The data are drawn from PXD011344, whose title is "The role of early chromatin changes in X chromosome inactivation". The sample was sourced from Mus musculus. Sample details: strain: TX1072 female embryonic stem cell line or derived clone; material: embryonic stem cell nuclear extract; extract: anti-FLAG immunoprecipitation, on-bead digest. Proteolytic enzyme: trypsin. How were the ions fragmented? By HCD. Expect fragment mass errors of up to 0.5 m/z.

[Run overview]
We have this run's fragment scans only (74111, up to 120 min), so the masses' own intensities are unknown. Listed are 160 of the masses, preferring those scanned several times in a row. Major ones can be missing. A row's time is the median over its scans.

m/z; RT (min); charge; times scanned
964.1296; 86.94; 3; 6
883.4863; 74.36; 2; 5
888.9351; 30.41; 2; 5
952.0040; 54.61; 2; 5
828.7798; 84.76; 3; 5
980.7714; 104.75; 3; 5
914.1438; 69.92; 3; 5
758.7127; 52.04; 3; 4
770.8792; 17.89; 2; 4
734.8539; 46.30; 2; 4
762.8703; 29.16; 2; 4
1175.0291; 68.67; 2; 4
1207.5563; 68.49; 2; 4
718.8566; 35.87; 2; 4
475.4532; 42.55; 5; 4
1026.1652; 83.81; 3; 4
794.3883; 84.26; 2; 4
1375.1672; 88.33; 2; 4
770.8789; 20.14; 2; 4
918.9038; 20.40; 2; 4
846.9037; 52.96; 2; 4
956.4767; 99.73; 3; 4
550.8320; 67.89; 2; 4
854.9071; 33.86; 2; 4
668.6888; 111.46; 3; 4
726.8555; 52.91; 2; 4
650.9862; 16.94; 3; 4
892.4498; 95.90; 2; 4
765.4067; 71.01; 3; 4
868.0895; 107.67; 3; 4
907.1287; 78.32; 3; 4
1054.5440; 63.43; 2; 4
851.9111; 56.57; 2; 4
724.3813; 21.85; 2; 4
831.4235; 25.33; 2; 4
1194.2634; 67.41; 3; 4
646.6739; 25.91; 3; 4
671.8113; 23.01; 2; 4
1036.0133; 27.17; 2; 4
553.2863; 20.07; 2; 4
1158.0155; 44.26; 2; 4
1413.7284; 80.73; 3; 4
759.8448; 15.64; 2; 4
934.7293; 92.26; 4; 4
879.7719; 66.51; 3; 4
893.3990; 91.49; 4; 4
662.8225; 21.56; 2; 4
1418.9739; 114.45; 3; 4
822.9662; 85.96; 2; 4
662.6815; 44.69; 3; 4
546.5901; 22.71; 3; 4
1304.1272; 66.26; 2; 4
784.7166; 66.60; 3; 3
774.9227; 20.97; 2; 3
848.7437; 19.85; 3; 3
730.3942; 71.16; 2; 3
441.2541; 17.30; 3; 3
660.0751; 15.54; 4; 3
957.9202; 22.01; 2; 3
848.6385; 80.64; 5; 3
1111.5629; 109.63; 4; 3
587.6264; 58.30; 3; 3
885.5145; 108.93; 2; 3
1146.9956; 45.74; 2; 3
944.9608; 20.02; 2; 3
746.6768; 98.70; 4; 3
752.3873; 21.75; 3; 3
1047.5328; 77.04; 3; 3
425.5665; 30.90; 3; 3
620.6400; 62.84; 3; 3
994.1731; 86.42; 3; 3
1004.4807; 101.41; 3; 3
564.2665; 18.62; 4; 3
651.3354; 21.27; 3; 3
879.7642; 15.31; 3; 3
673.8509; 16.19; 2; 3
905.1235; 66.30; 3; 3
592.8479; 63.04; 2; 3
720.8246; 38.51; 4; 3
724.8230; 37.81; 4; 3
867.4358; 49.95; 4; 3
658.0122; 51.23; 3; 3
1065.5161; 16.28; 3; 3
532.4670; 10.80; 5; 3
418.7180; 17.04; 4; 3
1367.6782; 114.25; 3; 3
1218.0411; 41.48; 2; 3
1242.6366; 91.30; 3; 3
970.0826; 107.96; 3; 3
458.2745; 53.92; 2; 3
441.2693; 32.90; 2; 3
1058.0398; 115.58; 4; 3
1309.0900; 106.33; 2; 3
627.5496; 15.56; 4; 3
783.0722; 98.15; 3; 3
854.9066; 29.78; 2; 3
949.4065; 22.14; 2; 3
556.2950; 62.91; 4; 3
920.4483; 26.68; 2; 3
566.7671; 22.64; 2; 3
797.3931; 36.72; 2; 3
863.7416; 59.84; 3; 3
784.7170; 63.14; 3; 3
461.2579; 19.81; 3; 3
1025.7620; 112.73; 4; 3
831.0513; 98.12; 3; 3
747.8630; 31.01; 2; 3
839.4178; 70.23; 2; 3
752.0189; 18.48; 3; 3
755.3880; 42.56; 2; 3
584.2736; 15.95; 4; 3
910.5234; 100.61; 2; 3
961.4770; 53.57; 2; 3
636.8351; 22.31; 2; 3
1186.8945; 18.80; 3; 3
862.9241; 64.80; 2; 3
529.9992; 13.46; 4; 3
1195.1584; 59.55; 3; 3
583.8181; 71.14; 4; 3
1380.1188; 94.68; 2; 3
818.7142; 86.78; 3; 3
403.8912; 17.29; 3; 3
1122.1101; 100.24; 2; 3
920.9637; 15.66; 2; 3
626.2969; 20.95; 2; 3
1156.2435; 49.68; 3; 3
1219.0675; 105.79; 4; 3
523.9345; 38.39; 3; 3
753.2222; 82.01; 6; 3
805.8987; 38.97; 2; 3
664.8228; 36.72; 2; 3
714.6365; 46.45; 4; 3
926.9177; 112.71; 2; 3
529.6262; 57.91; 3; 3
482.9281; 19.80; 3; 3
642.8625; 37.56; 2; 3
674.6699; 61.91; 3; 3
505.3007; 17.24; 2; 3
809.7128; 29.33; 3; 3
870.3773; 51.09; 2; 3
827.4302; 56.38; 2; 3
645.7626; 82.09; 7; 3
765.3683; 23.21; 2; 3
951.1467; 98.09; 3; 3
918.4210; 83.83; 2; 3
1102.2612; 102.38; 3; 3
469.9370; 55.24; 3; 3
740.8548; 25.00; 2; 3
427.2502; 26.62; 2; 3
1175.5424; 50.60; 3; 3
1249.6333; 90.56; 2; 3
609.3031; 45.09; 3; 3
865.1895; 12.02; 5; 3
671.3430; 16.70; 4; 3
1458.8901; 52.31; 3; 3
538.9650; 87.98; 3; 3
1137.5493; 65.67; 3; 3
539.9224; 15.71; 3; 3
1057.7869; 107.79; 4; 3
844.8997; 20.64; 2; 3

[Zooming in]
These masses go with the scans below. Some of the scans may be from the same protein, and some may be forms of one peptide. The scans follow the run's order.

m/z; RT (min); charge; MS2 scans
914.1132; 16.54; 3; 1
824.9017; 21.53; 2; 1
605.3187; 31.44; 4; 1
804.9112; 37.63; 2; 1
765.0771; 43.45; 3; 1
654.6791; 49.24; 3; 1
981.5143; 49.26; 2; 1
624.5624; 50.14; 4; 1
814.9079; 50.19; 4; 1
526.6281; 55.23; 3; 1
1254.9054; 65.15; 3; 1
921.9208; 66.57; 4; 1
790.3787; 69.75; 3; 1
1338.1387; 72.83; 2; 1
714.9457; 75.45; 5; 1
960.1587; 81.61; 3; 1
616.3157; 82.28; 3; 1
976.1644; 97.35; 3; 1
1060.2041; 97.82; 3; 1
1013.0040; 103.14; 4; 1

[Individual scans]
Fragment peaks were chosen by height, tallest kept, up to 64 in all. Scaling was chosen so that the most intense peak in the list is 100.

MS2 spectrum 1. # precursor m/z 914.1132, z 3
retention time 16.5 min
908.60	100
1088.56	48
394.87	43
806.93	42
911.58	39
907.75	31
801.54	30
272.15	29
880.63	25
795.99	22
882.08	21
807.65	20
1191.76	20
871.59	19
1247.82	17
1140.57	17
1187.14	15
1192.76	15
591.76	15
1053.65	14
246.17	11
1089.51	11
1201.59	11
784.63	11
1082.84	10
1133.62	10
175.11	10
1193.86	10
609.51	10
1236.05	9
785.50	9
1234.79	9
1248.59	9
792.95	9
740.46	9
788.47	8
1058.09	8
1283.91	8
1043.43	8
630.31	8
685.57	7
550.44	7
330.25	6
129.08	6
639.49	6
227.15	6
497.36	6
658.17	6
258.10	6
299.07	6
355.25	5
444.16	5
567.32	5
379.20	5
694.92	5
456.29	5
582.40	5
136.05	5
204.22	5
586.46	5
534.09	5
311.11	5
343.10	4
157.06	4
Peptide call: ALRDQAEVCQQQQAAPVDEAGREAR with an M+1 precursor, probability 0.90
Source protein: Spectrin alpha chain, erythrocytic 1 (Spta1, P08032)
Peaks accounted for: 175.11 (y1), 246.17 (y2), 330.25 (y6^2+), 788.47 (y7), 394.87 (y7^2+), 550.44 (y10^2+), 685.57 (y13^2+), 456.29 (b4), 1247.82 (b23^2+), 740.46 (y14-18^2+), 1133.62 (y21-18^2+), 567.32 (b5-17), 907.75 (prec-18^3+)

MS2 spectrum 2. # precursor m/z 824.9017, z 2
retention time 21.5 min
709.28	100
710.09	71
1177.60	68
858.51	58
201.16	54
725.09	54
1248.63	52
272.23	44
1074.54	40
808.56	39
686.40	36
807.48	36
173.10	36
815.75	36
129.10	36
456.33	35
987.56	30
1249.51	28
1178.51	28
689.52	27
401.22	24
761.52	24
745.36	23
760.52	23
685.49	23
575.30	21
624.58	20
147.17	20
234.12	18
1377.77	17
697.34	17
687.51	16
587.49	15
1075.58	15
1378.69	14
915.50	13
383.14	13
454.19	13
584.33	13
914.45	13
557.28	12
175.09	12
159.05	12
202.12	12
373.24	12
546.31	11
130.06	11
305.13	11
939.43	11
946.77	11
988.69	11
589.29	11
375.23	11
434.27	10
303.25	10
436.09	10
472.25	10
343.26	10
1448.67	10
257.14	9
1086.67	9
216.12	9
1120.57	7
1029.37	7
Peptide call: SLAEACSEGDVNAVRK, probability 0.99
Source protein: Ankyrin repeat domain-containing protein 17 (Ankrd17, Q99NH0)
Peaks accounted for: 147.17 (y1), 303.25 (y2), 587.49 (y5), 686.40 (y6), 858.51 (y8), 987.56 (y9), 1074.54 (y10), 1177.60 (y11), 589.29 (y11^2+), 1248.63 (y12), 1377.77 (y13), 689.52 (y13^2+), 1448.67 (y14), 725.09 (y14^2+), 201.16 (b2), 272.23 (b3), 401.22 (b4), 472.25 (b5), 575.30 (b6), 129.10 (y1-18), 456.33 (y4-17), 383.14 (b4-18), 454.19 (b5-18), 557.28 (b6-18), 173.10 (a2), 373.24 (a4), 815.75 (prec-18^2+), 687.51 (y6 iso1), 988.69 (y9 iso1), 1075.58 (y10 iso1), 1178.51 (y11 iso1), 1249.51 (y12 iso1), 1378.69 (y13 iso1)

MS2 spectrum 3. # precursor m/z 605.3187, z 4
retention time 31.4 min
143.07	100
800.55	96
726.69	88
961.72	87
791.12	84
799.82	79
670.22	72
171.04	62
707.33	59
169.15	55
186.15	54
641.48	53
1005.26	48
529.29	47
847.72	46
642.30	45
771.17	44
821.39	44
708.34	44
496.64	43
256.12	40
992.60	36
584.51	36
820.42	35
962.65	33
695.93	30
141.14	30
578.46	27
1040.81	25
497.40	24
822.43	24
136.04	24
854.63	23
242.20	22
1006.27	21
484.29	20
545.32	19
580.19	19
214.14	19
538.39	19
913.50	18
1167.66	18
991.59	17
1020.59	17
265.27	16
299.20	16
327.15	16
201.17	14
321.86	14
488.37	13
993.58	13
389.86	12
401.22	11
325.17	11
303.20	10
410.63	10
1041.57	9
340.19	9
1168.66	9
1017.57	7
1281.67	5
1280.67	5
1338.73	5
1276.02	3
Peptide call: GIAPASPMLGNAGNPNKADIPERK, probability 0.99
Source protein: MAP/microtubule affinity-regulating kinase 3 (Mark3, Q03141)
Peaks accounted for: 303.20 (y2), 529.29 (y4), 265.27 (y4^2+), 321.86 (y5^2+), 1167.66 (y10), 584.51 (y10^2+), 1281.67 (y11), 1338.73 (y12), 670.22 (y12^2+), 791.12 (y15^2+), 847.72 (y16^2+), 961.72 (y18^2+), 1005.26 (y19^2+), 1040.81 (y20^2+), 726.69 (y21^3+), 171.04 (b2), 242.20 (b3), 707.33 (b8-18), 820.42 (b9-18), 991.59 (b11-18), 143.07 (a2), 214.14 (a3), 641.48 (y18^3+ or y11^2+), 1168.66 (y10 iso1)

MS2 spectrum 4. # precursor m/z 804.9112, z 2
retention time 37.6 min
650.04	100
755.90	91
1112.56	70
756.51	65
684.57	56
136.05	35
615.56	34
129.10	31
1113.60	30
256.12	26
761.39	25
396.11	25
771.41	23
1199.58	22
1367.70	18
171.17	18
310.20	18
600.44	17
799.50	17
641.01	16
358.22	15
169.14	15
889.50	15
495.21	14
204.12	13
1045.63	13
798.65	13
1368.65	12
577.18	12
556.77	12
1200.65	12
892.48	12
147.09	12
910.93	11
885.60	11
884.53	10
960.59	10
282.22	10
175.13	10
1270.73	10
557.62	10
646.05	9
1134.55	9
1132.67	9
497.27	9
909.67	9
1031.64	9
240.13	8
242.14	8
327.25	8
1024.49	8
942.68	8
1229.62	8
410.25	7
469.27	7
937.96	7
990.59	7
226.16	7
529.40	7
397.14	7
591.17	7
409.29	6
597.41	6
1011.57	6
Compared with scan 3, the neutral mass is about 809.44 Da lighter. Shared peaks include scan 3's b2 and b3. Moved by the same mass, divided by the ion's charge: scan 3's y10 to 358.22 (y3 here), y12 to 529.40 (y5 here), y18^2+ to 556.77 (y11^2+ here).
Peptide call: GIAPASPMLGNAGNPNK, probability 0.99
Source protein: MAP/microtubule affinity-regulating kinase 3 (Mark3, Q03141)
Peaks accounted for: 147.09 (y1), 358.22 (y3), 529.40 (y5), 771.41 (y8), 884.53 (y9), 1112.56 (y11), 556.77 (y11^2+), 1199.58 (y12), 1270.73 (y13), 1367.70 (y14), 684.57 (y14^2+), 171.17 (b2), 242.14 (b3), 410.25 (b5), 497.27 (b6), 129.10 (y1-18), 469.27 (a6), 600.44 (y6 or y12^2+), 1113.60 (y11 iso1), 1200.65 (y12 iso1), 1368.65 (y14 iso1)

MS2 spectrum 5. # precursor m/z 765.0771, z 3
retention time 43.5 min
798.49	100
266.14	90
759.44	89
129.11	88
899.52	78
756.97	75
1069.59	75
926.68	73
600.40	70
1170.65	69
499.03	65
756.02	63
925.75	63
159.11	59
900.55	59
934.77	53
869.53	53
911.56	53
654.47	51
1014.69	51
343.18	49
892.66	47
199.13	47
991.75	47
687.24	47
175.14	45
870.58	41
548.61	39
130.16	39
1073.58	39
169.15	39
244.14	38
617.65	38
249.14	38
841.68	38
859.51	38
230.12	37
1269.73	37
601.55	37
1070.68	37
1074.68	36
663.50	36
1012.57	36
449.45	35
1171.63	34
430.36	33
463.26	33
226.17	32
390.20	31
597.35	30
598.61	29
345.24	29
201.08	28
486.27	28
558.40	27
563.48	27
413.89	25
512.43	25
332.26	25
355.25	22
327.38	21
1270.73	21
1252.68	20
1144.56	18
Peptide call: HQPDGKYVVVTGITPTPLGEGK, probability 0.99
Source protein: C-1-tetrahydrofolate synthase, cytoplasmic (Mthfd1, Q922D8)
Peaks accounted for: 390.20 (y4), 600.40 (y6), 798.49 (y8), 899.52 (y9), 1012.57 (y10), 1069.59 (y11), 1170.65 (y12), 1269.73 (y13), 1014.69 (y20^2+), 266.14 (b2), 663.50 (b6), 332.26 (b6^2+), 413.89 (b7^2+), 463.26 (b8^2+), 129.11 (y1-18), 486.27 (y5-17), 1252.68 (y13-17), 345.24 (b3-18), 759.44 (prec-18^3+), 601.55 (y6 iso1), 1070.68 (y11 iso1), 1171.63 (y12 iso1), 1270.73 (y13 iso1)

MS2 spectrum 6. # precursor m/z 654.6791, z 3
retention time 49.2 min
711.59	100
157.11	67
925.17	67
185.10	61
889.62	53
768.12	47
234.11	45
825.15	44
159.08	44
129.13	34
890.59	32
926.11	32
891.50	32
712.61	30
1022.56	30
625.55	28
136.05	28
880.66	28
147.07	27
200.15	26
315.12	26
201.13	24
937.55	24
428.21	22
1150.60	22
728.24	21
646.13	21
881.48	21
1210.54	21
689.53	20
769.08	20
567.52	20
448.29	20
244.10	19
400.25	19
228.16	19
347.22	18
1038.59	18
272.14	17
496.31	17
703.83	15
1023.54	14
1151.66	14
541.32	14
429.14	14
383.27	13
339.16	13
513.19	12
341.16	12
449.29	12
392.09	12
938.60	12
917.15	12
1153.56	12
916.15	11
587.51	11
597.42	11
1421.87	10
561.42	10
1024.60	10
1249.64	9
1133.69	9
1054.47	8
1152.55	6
Peptide call: IAENLGDVQMSDKITISK, probability 0.99
Source protein: Mitochondrial disaggregase (Clpb, Q60649)
Peaks accounted for: 147.07 (y1), 234.11 (y2), 347.22 (y3), 448.29 (y4), 561.42 (y5), 689.53 (y6), 891.50 (y8), 1022.56 (y9), 1150.60 (y10), 1249.64 (y11), 625.55 (y11^2+), 711.59 (y13^2+), 768.12 (y14^2+), 825.15 (y15^2+), 889.62 (y16^2+), 925.17 (y17^2+), 185.10 (b2), 428.21 (b4), 541.32 (b5), 129.13 (y1-18), 916.15 (y17-18^2+), 1054.47 (b10-17), 157.11 (a2), 400.25 (a4), 1023.54 (y9 iso1), 1151.66 (y10 iso1)

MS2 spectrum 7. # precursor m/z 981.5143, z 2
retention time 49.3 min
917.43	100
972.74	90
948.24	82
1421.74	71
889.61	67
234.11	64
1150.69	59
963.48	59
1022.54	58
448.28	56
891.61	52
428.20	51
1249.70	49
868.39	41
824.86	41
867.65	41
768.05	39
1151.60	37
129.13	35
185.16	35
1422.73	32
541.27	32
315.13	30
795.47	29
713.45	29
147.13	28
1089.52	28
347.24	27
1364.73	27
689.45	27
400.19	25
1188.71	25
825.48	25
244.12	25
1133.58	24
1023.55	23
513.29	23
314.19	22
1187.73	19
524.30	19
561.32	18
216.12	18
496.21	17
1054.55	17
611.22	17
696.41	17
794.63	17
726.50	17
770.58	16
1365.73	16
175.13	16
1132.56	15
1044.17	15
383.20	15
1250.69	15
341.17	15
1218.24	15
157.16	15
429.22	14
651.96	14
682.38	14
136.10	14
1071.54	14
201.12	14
Same neutral mass as scan 6, at another charge and at about the same time. Shared peaks include scan 6's y6, y8, y9, y10, y11, y14^2+, y15^2+ and y16^2+.
Peptide call: IAENLGDVQMSDKITISK, probability 0.99
Source protein: Mitochondrial disaggregase (Clpb, Q60649)
Peaks accounted for: 147.13 (y1), 234.11 (y2), 347.24 (y3), 448.28 (y4), 561.32 (y5), 689.45 (y6), 891.61 (y8), 1022.54 (y9), 1150.69 (y10), 1249.70 (y11), 1364.73 (y12), 1421.74 (y13), 768.05 (y14^2+), 824.86 (y15^2+), 889.61 (y16^2+), 185.16 (b2), 314.19 (b3), 428.20 (b4), 541.27 (b5), 713.45 (b7), 1071.54 (b10), 129.13 (y1-18), 216.12 (y2-18), 1132.56 (y10-18), 1133.58 (y10-17), 524.30 (b5-17), 696.41 (b7-17), 795.47 (b8-17), 1054.55 (b10-17), 157.16 (a2), 400.19 (a4), 513.29 (a5), 972.74 (prec-18^2+), 429.22 (b4 iso1), 1023.55 (y9 iso1), 1151.60 (y10 iso1), 1250.69 (y11 iso1), 1365.73 (y12 iso1), 1422.73 (y13 iso1)

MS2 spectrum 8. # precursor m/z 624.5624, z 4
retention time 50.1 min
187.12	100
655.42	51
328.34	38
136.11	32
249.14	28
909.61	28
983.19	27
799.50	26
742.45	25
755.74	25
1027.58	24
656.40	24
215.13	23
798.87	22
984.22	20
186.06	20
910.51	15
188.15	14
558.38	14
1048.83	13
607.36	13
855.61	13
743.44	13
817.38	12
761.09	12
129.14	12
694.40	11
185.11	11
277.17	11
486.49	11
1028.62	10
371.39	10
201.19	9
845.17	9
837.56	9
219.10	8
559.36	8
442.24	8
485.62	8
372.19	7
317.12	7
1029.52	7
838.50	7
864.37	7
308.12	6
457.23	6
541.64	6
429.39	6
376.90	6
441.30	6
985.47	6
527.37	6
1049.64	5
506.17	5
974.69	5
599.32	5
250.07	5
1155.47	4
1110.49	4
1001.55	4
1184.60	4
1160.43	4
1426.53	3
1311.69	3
Peptide call: TIANMFGSCEKETVELSPTGRPK, probability 0.99
Source protein: Lymphocyte-specific helicase (Hells, Q60848)
Peaks accounted for: 457.23 (y4), 558.38 (y5), 655.42 (y6), 328.34 (y6^2+), 742.45 (y7), 855.61 (y8), 1184.60 (y11), 909.61 (y17^2+), 983.19 (y18^2+), 761.09 (y21^3+), 798.87 (y22^3+), 215.13 (b2), 1311.69 (b12), 129.14 (y1-18), 187.12 (a2), 837.56 (y15^2+ or y8-18), 1048.83 (y19^2+ or b20^2+), 743.44 (y7 iso1)

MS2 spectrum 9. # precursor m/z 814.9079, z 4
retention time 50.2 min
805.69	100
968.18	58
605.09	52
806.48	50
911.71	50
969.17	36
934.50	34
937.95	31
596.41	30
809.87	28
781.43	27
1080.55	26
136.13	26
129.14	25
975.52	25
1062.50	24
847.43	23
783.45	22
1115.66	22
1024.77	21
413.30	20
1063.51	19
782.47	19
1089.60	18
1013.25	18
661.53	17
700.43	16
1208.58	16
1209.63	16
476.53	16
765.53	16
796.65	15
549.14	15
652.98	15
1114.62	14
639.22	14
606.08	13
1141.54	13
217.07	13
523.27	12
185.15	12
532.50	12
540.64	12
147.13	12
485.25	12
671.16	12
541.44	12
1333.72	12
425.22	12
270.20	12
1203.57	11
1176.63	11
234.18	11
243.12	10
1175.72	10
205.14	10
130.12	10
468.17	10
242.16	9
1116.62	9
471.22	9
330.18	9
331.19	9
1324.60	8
Peptide call: IRYYGQNGQQILSASQDGTLQSFSTVHEK with an M+1 precursor, probability 0.98
Source protein: WD repeat domain 36 (Wdr36, Q3TAQ9)
Peaks accounted for: 147.13 (y1), 413.30 (y3), 700.43 (y6), 847.43 (y7), 934.50 (y8), 1062.50 (y9), 1175.72 (y10), 1333.72 (y12), 911.71 (y17^2+), 968.18 (y18^2+), 1024.77 (y19^2+), 270.20 (b2), 217.07 (b3^2+), 596.41 (b4), 781.43 (b6), 1080.55 (b9), 1208.58 (b10), 605.09 (b10^2+), 661.53 (b11^2+), 129.14 (y1-18), 242.16 (a2), 136.13 (imm. Y)

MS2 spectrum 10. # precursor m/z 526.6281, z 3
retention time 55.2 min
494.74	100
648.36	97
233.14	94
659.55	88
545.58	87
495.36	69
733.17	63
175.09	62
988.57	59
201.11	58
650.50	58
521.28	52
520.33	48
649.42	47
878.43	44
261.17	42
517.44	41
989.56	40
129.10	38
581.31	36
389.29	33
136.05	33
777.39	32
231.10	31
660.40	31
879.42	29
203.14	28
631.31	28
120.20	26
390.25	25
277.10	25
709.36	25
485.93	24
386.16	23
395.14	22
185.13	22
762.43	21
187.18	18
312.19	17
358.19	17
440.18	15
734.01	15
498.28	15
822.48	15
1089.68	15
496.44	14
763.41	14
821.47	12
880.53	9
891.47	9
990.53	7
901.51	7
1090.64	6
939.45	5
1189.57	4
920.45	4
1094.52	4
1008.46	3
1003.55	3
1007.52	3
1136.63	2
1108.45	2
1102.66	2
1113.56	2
Peptide call: LFEVTPEKIQFAR, probability 0.98
Source protein: U3 small nucleolar RNA-associated protein 4 homolog (Utp4, Q8R2N2)
Peaks accounted for: 175.09 (y1), 521.28 (y4), 762.43 (y6), 891.47 (y7), 988.57 (y8), 494.74 (y8^2+), 1089.68 (y9), 545.58 (y9^2+), 659.55 (y11^2+), 440.18 (y11^3+), 733.17 (y12^2+), 261.17 (b2), 485.93 (y8-18^2+), 233.14 (a2), 120.20 (imm. F), 989.56 (y8 iso1), 1090.64 (y9 iso1)

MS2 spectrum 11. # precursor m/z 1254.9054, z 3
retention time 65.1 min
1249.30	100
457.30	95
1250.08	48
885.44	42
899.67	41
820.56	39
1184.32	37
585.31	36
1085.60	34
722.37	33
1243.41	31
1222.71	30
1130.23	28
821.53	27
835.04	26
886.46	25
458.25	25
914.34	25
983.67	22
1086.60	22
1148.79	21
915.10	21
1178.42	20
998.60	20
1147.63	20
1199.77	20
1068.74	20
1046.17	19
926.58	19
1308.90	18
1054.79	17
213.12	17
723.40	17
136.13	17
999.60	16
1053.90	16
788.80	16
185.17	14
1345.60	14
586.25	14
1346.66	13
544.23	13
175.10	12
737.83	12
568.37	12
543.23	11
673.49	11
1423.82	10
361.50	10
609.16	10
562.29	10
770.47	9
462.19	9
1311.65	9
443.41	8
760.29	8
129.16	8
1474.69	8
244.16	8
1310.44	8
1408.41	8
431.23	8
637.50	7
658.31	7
Peptide call: VLYNANKNDDYDNEEILTYEEMSLYHQPANR with an M+1 precursor, probability 0.60; or VLYNANKNDDYDN[+0.9840]EEILTYEEMSLYHQPANR, probability 0.10; or VLYN[+0.9840]ANKNDDYDNEEILTYEEMSLYHQPANR, probability 0.05
Source protein: Protein PALS1 (Pals1, Q9JLB2), if the peptide is right
Fragments explained for the leading candidate: 175.10 (y1), 457.30 (y4), 585.31 (y5), 722.37 (y6), 885.44 (y7), 443.41 (y7^2+), 998.60 (y8), 1085.60 (y9), 1345.60 (y11), 673.49 (y11^2+), 1474.69 (y12), 737.83 (y12^2+), 926.58 (y15^2+), 1184.32 (y29^3+), 213.12 (b2), 1147.63 (b10), 1310.44 (b11), 770.47 (b13^2+), 835.04 (b14^2+), 899.67 (b15^2+), 568.37 (y5-17), 544.23 (b5-17), 658.31 (b6-17), 185.17 (a2), 136.13 (imm. Y), 458.25 (y4 iso1), 586.25 (y5 iso1), 723.40 (y6 iso1), 886.46 (y7 iso1), 999.60 (y8 iso1), 1086.60 (y9 iso1), 1346.66 (y11 iso1)

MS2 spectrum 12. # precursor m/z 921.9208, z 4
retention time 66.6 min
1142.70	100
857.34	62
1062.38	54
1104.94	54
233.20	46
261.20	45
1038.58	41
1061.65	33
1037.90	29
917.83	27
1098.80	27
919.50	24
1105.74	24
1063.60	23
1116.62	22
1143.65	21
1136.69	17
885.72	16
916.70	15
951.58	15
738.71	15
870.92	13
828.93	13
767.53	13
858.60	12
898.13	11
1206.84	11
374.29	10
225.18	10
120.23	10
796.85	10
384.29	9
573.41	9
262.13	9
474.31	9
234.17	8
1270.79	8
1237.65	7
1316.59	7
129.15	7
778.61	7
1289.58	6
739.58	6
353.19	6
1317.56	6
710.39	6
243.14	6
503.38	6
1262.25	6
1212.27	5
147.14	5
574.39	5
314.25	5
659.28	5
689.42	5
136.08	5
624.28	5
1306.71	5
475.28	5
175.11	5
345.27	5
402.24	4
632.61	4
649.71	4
Peptide call: FLLEAGADQEHKTDEMHTALMEACMDGHVEVAR, probability 0.99
Source protein: Ankyrin repeat domain-containing protein 17 (Ankrd17, Q99NH0)
Peaks accounted for: 175.11 (y1), 345.27 (y3), 474.31 (y4), 573.41 (y5), 710.39 (y6), 767.53 (y7), 384.29 (y7^2+), 1116.62 (y10), 1316.59 (y12), 624.28 (y17^3+), 1237.65 (y22^2+), 1037.90 (y28^3+), 1061.65 (y29^3+), 1104.94 (y30^3+), 261.20 (b2), 374.29 (b3), 503.38 (b4), 778.61 (b14^2+), 857.34 (b23^3+), 1038.58 (b28^3+), 243.14 (b2-18), 233.20 (a2), 917.83 (prec-18^4+), 120.23 (imm. F), 1317.56 (y12 iso1)

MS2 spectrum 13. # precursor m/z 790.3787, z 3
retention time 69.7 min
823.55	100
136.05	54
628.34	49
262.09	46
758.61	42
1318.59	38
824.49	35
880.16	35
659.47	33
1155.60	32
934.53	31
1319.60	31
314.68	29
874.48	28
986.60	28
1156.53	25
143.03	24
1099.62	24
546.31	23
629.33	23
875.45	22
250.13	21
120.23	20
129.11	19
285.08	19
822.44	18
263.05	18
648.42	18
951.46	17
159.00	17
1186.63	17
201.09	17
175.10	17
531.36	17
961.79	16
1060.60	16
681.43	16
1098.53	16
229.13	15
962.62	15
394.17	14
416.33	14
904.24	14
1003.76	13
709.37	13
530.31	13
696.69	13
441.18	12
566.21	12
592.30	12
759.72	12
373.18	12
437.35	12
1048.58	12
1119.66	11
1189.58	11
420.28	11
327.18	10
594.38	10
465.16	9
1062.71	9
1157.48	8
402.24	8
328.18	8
Peptide call: GLNYYLPMVEEGEPEPKFEK, probability 0.90
Source protein: Spectrin alpha chain, erythrocytic 1 (Spta1, P08032)
Peaks accounted for: 648.42 (y5), 874.48 (y7), 1060.60 (y9), 1189.58 (y10), 1318.59 (y11), 659.47 (y11^2+), 709.37 (y12^2+), 823.55 (y14^2+), 880.16 (y15^2+), 961.79 (y16^2+), 285.08 (b3), 129.11 (y1-18), 934.53 (b8-18), 143.03 (a2 or b3^2+), 120.23 (imm. F), 136.05 (imm. Y), 1319.60 (y11 iso1)

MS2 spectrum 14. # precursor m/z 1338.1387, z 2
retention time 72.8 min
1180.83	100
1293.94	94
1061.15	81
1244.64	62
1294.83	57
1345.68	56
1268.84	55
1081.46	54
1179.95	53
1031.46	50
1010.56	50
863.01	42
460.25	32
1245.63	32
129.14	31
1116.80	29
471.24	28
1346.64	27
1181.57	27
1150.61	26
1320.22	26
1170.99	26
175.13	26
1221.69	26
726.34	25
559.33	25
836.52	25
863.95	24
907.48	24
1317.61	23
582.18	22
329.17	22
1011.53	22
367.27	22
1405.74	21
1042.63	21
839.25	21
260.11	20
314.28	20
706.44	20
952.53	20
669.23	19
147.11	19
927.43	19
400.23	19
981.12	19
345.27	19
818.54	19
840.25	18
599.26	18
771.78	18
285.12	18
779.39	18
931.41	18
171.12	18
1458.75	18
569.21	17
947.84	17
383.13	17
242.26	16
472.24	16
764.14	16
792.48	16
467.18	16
Peptide call: ADVNAQSSTGNTALTYACAGGYVDVVK, probability 0.99
Source protein: Ankyrin repeat domain-containing protein 17 (Ankrd17, Q99NH0)
Peaks accounted for: 147.11 (y1), 345.27 (y3), 460.25 (y4), 559.33 (y5), 779.39 (y7), 836.52 (y8), 907.48 (y9), 1010.56 (y10), 1081.46 (y11), 1244.64 (y12), 1345.68 (y13), 1458.75 (y14), 400.23 (b4), 471.24 (b5), 599.26 (b6), 931.41 (b10), 129.14 (y1-18), 818.54 (y8-18), 383.13 (b4-17), 582.18 (b6-17), 669.23 (b7-17), 1011.53 (y10 iso1), 1245.63 (y12 iso1), 1346.64 (y13 iso1)

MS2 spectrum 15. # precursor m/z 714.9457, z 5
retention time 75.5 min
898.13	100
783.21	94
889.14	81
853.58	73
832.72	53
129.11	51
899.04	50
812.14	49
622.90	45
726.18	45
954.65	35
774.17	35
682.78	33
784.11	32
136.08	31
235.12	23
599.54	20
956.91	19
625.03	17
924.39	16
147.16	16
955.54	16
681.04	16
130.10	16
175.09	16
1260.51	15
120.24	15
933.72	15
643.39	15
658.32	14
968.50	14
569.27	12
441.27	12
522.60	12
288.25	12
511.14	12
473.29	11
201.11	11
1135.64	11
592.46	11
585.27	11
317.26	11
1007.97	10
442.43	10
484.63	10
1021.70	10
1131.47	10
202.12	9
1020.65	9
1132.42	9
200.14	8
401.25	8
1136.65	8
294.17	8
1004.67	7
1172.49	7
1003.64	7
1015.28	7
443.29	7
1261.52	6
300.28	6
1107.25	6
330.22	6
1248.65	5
Peptide call: TREMEQNNGHYFDTAIVNSDLDKAYQELLR, probability 0.99
Source protein: Protein PALS1 (Pals1, Q9JLB2)
Peaks accounted for: 175.09 (y1), 288.25 (y2), 401.25 (y3), 201.11 (y3^2+), 658.32 (y5), 1020.65 (y8), 511.14 (y8^2+), 1135.64 (y9), 1248.65 (y10), 625.03 (y10^2+), 726.18 (y12^2+), 783.21 (y13^2+), 832.72 (y14^2+), 889.14 (y15^2+), 924.39 (y16^2+), 599.54 (b10^2+), 681.04 (b11^2+), 812.14 (b13^2+), 898.13 (b15^2+), 954.65 (b16^2+), 120.24 (imm. F), 136.08 (imm. Y), 1136.65 (y9 iso1)

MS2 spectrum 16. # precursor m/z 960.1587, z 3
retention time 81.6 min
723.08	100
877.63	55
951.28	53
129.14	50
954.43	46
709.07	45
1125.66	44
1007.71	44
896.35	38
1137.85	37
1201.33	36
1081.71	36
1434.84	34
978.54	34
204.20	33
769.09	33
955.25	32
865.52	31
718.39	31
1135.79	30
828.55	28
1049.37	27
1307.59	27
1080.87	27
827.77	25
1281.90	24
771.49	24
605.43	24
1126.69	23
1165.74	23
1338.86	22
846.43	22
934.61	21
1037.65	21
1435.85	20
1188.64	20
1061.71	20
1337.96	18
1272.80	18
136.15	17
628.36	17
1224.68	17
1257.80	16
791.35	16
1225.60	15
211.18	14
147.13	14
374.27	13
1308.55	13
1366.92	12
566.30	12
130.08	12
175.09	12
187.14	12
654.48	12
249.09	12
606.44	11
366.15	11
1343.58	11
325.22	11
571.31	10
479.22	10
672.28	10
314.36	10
Peptide call: RKENGWYDEEHPLVFLFLGSSGIGK, probability 0.99
Source protein: Mitochondrial disaggregase (Clpb, Q60649)
Peaks accounted for: 147.13 (y1), 204.20 (y2), 374.27 (y4), 605.43 (y7), 718.39 (y8), 865.52 (y9), 978.54 (y10), 1125.66 (y11), 1224.68 (y12), 1434.84 (y14), 934.61 (b7), 1049.37 (b8), 1307.59 (b10), 654.48 (b10^2+), 723.08 (b11^2+), 827.77 (b13^2+), 877.63 (b14^2+), 951.28 (b15^2+), 1007.71 (b16^2+), 672.28 (b16^3+), 1137.85 (b18^2+), 1281.90 (b22^2+), 1366.92 (b24^2+), 187.14 (y2-17), 709.07 (y14-18^2+), 1272.80 (b22-18^2+), 129.14 (a1 or y1-18), 771.49 (b6 or b12^2+), 954.43 (prec-18^3+), 136.15 (imm. Y), 606.44 (y7 iso1), 1126.69 (y11 iso1), 1225.60 (y12 iso1), 1308.55 (b10 iso1), 1435.85 (y14 iso1)

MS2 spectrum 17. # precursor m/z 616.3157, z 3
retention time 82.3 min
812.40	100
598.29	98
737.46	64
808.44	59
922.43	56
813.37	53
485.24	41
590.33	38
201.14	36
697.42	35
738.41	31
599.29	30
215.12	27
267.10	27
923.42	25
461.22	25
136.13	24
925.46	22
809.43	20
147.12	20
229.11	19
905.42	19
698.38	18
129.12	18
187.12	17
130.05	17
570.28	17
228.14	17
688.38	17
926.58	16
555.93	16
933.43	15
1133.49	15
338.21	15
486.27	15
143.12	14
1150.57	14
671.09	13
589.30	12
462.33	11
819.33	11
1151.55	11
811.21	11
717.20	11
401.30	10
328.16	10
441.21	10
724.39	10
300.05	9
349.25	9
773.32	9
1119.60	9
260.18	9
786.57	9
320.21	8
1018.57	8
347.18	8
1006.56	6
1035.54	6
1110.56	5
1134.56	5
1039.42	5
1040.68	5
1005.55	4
Peptide call: HEAFLVDLNAFENSIK, probability 0.99
Source protein: Spectrin alpha chain, erythrocytic 1 (Spta1, P08032)
Peaks accounted for: 147.12 (y1), 260.18 (y2), 347.18 (y3), 461.22 (y4), 590.33 (y5), 737.46 (y6), 808.44 (y7), 922.43 (y8), 1035.54 (y9), 1150.57 (y10), 267.10 (b2), 338.21 (b3), 485.24 (b4), 598.29 (b5), 697.42 (b6), 349.25 (b6^2+), 812.40 (b7), 925.46 (b8), 1039.42 (b9), 1110.56 (b10), 555.93 (b10^2+), 129.12 (y1-18), 905.42 (y8-17), 1018.57 (y9-17), 320.21 (b3-18), 570.28 (a5), 486.27 (b4 iso1), 599.29 (b5 iso1), 698.38 (b6 iso1), 738.41 (y6 iso1), 809.43 (y7 iso1), 813.37 (b7 iso1), 923.42 (y8 iso1), 926.58 (b8 iso1), 1151.55 (y10 iso1)

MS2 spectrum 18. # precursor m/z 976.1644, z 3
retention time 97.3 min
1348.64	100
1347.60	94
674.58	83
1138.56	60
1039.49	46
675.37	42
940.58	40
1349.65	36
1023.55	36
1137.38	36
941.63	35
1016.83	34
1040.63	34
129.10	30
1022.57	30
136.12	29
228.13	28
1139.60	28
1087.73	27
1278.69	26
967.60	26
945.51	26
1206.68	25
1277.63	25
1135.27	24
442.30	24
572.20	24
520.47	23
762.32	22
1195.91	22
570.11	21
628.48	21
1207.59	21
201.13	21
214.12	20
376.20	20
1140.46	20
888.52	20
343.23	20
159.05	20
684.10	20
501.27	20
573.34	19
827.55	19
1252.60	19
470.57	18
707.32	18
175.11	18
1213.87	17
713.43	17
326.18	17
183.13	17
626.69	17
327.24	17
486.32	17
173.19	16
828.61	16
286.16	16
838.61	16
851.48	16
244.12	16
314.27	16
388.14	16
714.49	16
Peptide call: GIDAEKVNLVVNLDVPLDWETYMHR, probability 0.99
Source protein: Probable ATP-dependent RNA helicase DDX20 (Ddx20, Q9JJY4)
Peaks accounted for: 175.11 (y1), 707.32 (y5), 1137.38 (y8), 1347.60 (y10), 286.16 (b3), 486.32 (b5), 713.43 (b7), 827.55 (b8), 940.58 (b9), 1039.49 (b10), 520.47 (b10^2+), 1138.56 (b11), 570.11 (b11^2+), 1252.60 (b12), 626.69 (b12^2+), 674.58 (b13-18^2+ or y10^2+), 1022.57 (y7 or b10-17), 136.12 (imm. Y), 159.05 (imm. W), 1040.63 (b10 iso1), 1139.60 (b11 iso1)

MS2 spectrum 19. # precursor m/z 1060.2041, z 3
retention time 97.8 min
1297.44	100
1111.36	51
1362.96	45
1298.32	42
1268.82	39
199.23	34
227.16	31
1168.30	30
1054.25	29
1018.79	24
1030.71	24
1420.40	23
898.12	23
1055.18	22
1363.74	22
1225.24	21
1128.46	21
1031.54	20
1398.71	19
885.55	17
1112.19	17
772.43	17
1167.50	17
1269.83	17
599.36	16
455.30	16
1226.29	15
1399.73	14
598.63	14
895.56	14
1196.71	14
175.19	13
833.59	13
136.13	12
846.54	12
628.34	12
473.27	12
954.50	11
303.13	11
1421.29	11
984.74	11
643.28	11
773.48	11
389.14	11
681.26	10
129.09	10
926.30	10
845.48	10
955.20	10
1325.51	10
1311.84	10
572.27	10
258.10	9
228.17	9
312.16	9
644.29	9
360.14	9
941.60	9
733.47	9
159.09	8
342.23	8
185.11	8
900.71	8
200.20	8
Peptide call: LLLDMGSDINAQIETNRNTALTLACFQGR, probability 0.99
Source protein: Ankyrin repeat domain-containing protein 17 (Ankrd17, Q99NH0)
Peaks accounted for: 175.19 (y1), 360.14 (y3), 681.26 (y6), 895.56 (y8), 833.59 (y15^2+), 898.12 (y16^2+), 599.36 (y16^3+), 954.50 (y17^2+), 1018.79 (y18^2+), 1111.36 (y20^2+), 1167.50 (y21^2+), 1225.24 (y22^2+), 1268.82 (y23^2+), 1297.44 (y24^2+), 1362.96 (y25^2+), 1420.40 (y26^2+), 227.16 (b2), 455.30 (b4), 643.28 (b6), 845.48 (b8), 342.23 (y3-18), 199.23 (a2), 312.16 (a3)

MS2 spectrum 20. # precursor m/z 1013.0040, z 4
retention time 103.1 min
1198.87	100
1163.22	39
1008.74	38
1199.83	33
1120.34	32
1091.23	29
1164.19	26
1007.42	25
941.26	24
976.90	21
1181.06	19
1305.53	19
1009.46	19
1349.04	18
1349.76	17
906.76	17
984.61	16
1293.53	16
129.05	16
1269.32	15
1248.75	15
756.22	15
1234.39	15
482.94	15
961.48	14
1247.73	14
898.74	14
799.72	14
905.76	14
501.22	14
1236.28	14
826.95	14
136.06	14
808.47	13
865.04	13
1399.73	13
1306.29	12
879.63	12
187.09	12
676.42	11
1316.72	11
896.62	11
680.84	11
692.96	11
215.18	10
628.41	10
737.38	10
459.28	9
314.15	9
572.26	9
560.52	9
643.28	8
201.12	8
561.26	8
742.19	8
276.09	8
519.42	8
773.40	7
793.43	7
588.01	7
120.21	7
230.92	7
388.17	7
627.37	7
Peptide call: TIDCKDAIFIMTSNVASDEIAQHALQLRQEALEMSR with an M+1 precursor, probability 0.50; or TIDCKDAIFIMTSNVASDEIAQ[+0.9840]HALQLRQEALEMSR, probability 0.20; or TIDCKDAIFIMTSN[+0.9840]VASDEIAQHALQLRQEALEMSR, probability 0.15
The extra dalton could be deamidation or an isotope peak.
Source protein: Mitochondrial disaggregase (Clpb, Q60649)
Fragments explained for the leading candidate: 680.84 (y11^2+), 737.38 (y12^2+), 773.40 (y13^2+), 941.26 (y16^2+), 1163.22 (y20^2+), 1198.87 (y21^2+), 799.72 (y21^3+), 1305.53 (y23^2+), 1349.04 (y24^2+), 1316.72 (y35^3+), 215.18 (b2), 561.26 (b5), 676.42 (b6), 1007.42 (b9), 187.09 (a2), 905.76 (y15^2+ or b17^2+), 120.21 (imm. F)

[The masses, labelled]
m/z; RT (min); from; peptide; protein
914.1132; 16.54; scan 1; ALRDQAEVCQQQQAAPVDEAGREAR with an M+1 precursor; Spta1
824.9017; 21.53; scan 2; SLAEACSEGDVNAVRK; Ankrd17
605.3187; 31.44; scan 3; GIAPASPMLGNAGNPNKADIPERK; Mark3
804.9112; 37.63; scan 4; GIAPASPMLGNAGNPNK; Mark3
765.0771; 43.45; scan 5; HQPDGKYVVVTGITPTPLGEGK; Mthfd1
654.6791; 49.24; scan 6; IAENLGDVQMSDKITISK; Clpb
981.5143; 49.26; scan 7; IAENLGDVQMSDKITISK; Clpb
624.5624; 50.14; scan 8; TIANMFGSCEKETVELSPTGRPK; Hells
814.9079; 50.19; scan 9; IRYYGQNGQQILSASQDGTLQSFSTVHEK with an M+1 precursor; Wdr36
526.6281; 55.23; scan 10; LFEVTPEKIQFAR; Utp4
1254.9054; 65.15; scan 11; VLYNANKNDDYDNEEILTYEEMSLYHQPANR with an M+1 precursor (uncertain); Pals1, if the peptide is right
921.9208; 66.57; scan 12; FLLEAGADQEHKTDEMHTALMEACMDGHVEVAR; Ankrd17
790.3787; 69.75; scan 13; GLNYYLPMVEEGEPEPKFEK; Spta1
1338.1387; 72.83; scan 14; ADVNAQSSTGNTALTYACAGGYVDVVK; Ankrd17
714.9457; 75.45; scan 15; TREMEQNNGHYFDTAIVNSDLDKAYQELLR; Pals1
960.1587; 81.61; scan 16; RKENGWYDEEHPLVFLFLGSSGIGK; Clpb
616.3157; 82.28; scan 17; HEAFLVDLNAFENSIK; Spta1
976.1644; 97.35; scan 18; GIDAEKVNLVVNLDVPLDWETYMHR; Ddx20
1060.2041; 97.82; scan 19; LLLDMGSDINAQIETNRNTALTLACFQGR; Ankrd17
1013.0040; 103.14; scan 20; TIDCKDAIFIMTSNVASDEIAQHALQLRQEALEMSR with an M+1 precursor (uncertain); Clpb

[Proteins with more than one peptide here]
- Scans 1, 13 and 17: 3 peptides of Spectrin alpha chain, erythrocytic 1 (Spta1, P08032). These scans cover residues 939-979 and 2298-2317 of its 2415 residues.
- Scans 2, 12, 14 and 19: 4 peptides of Ankyrin repeat domain-containing protein 17 (Ankrd17, Q99NH0). These scans cover residues 233-248, 321-347, 415-447 and 1232-1260 of its 2603 residues.
- Scans 3 and 4: 2 peptides of MAP/microtubule affinity-regulating kinase 3 (Mark3, Q03141). These scans cover residues 464-487 of its 753 residues.
- Scans 6, 7, 16 and 20: 3 peptides of Mitochondrial disaggregase (Clpb, Q60649). These scans cover residues 333-357, 453-488 and 491-508 of its 677 residues.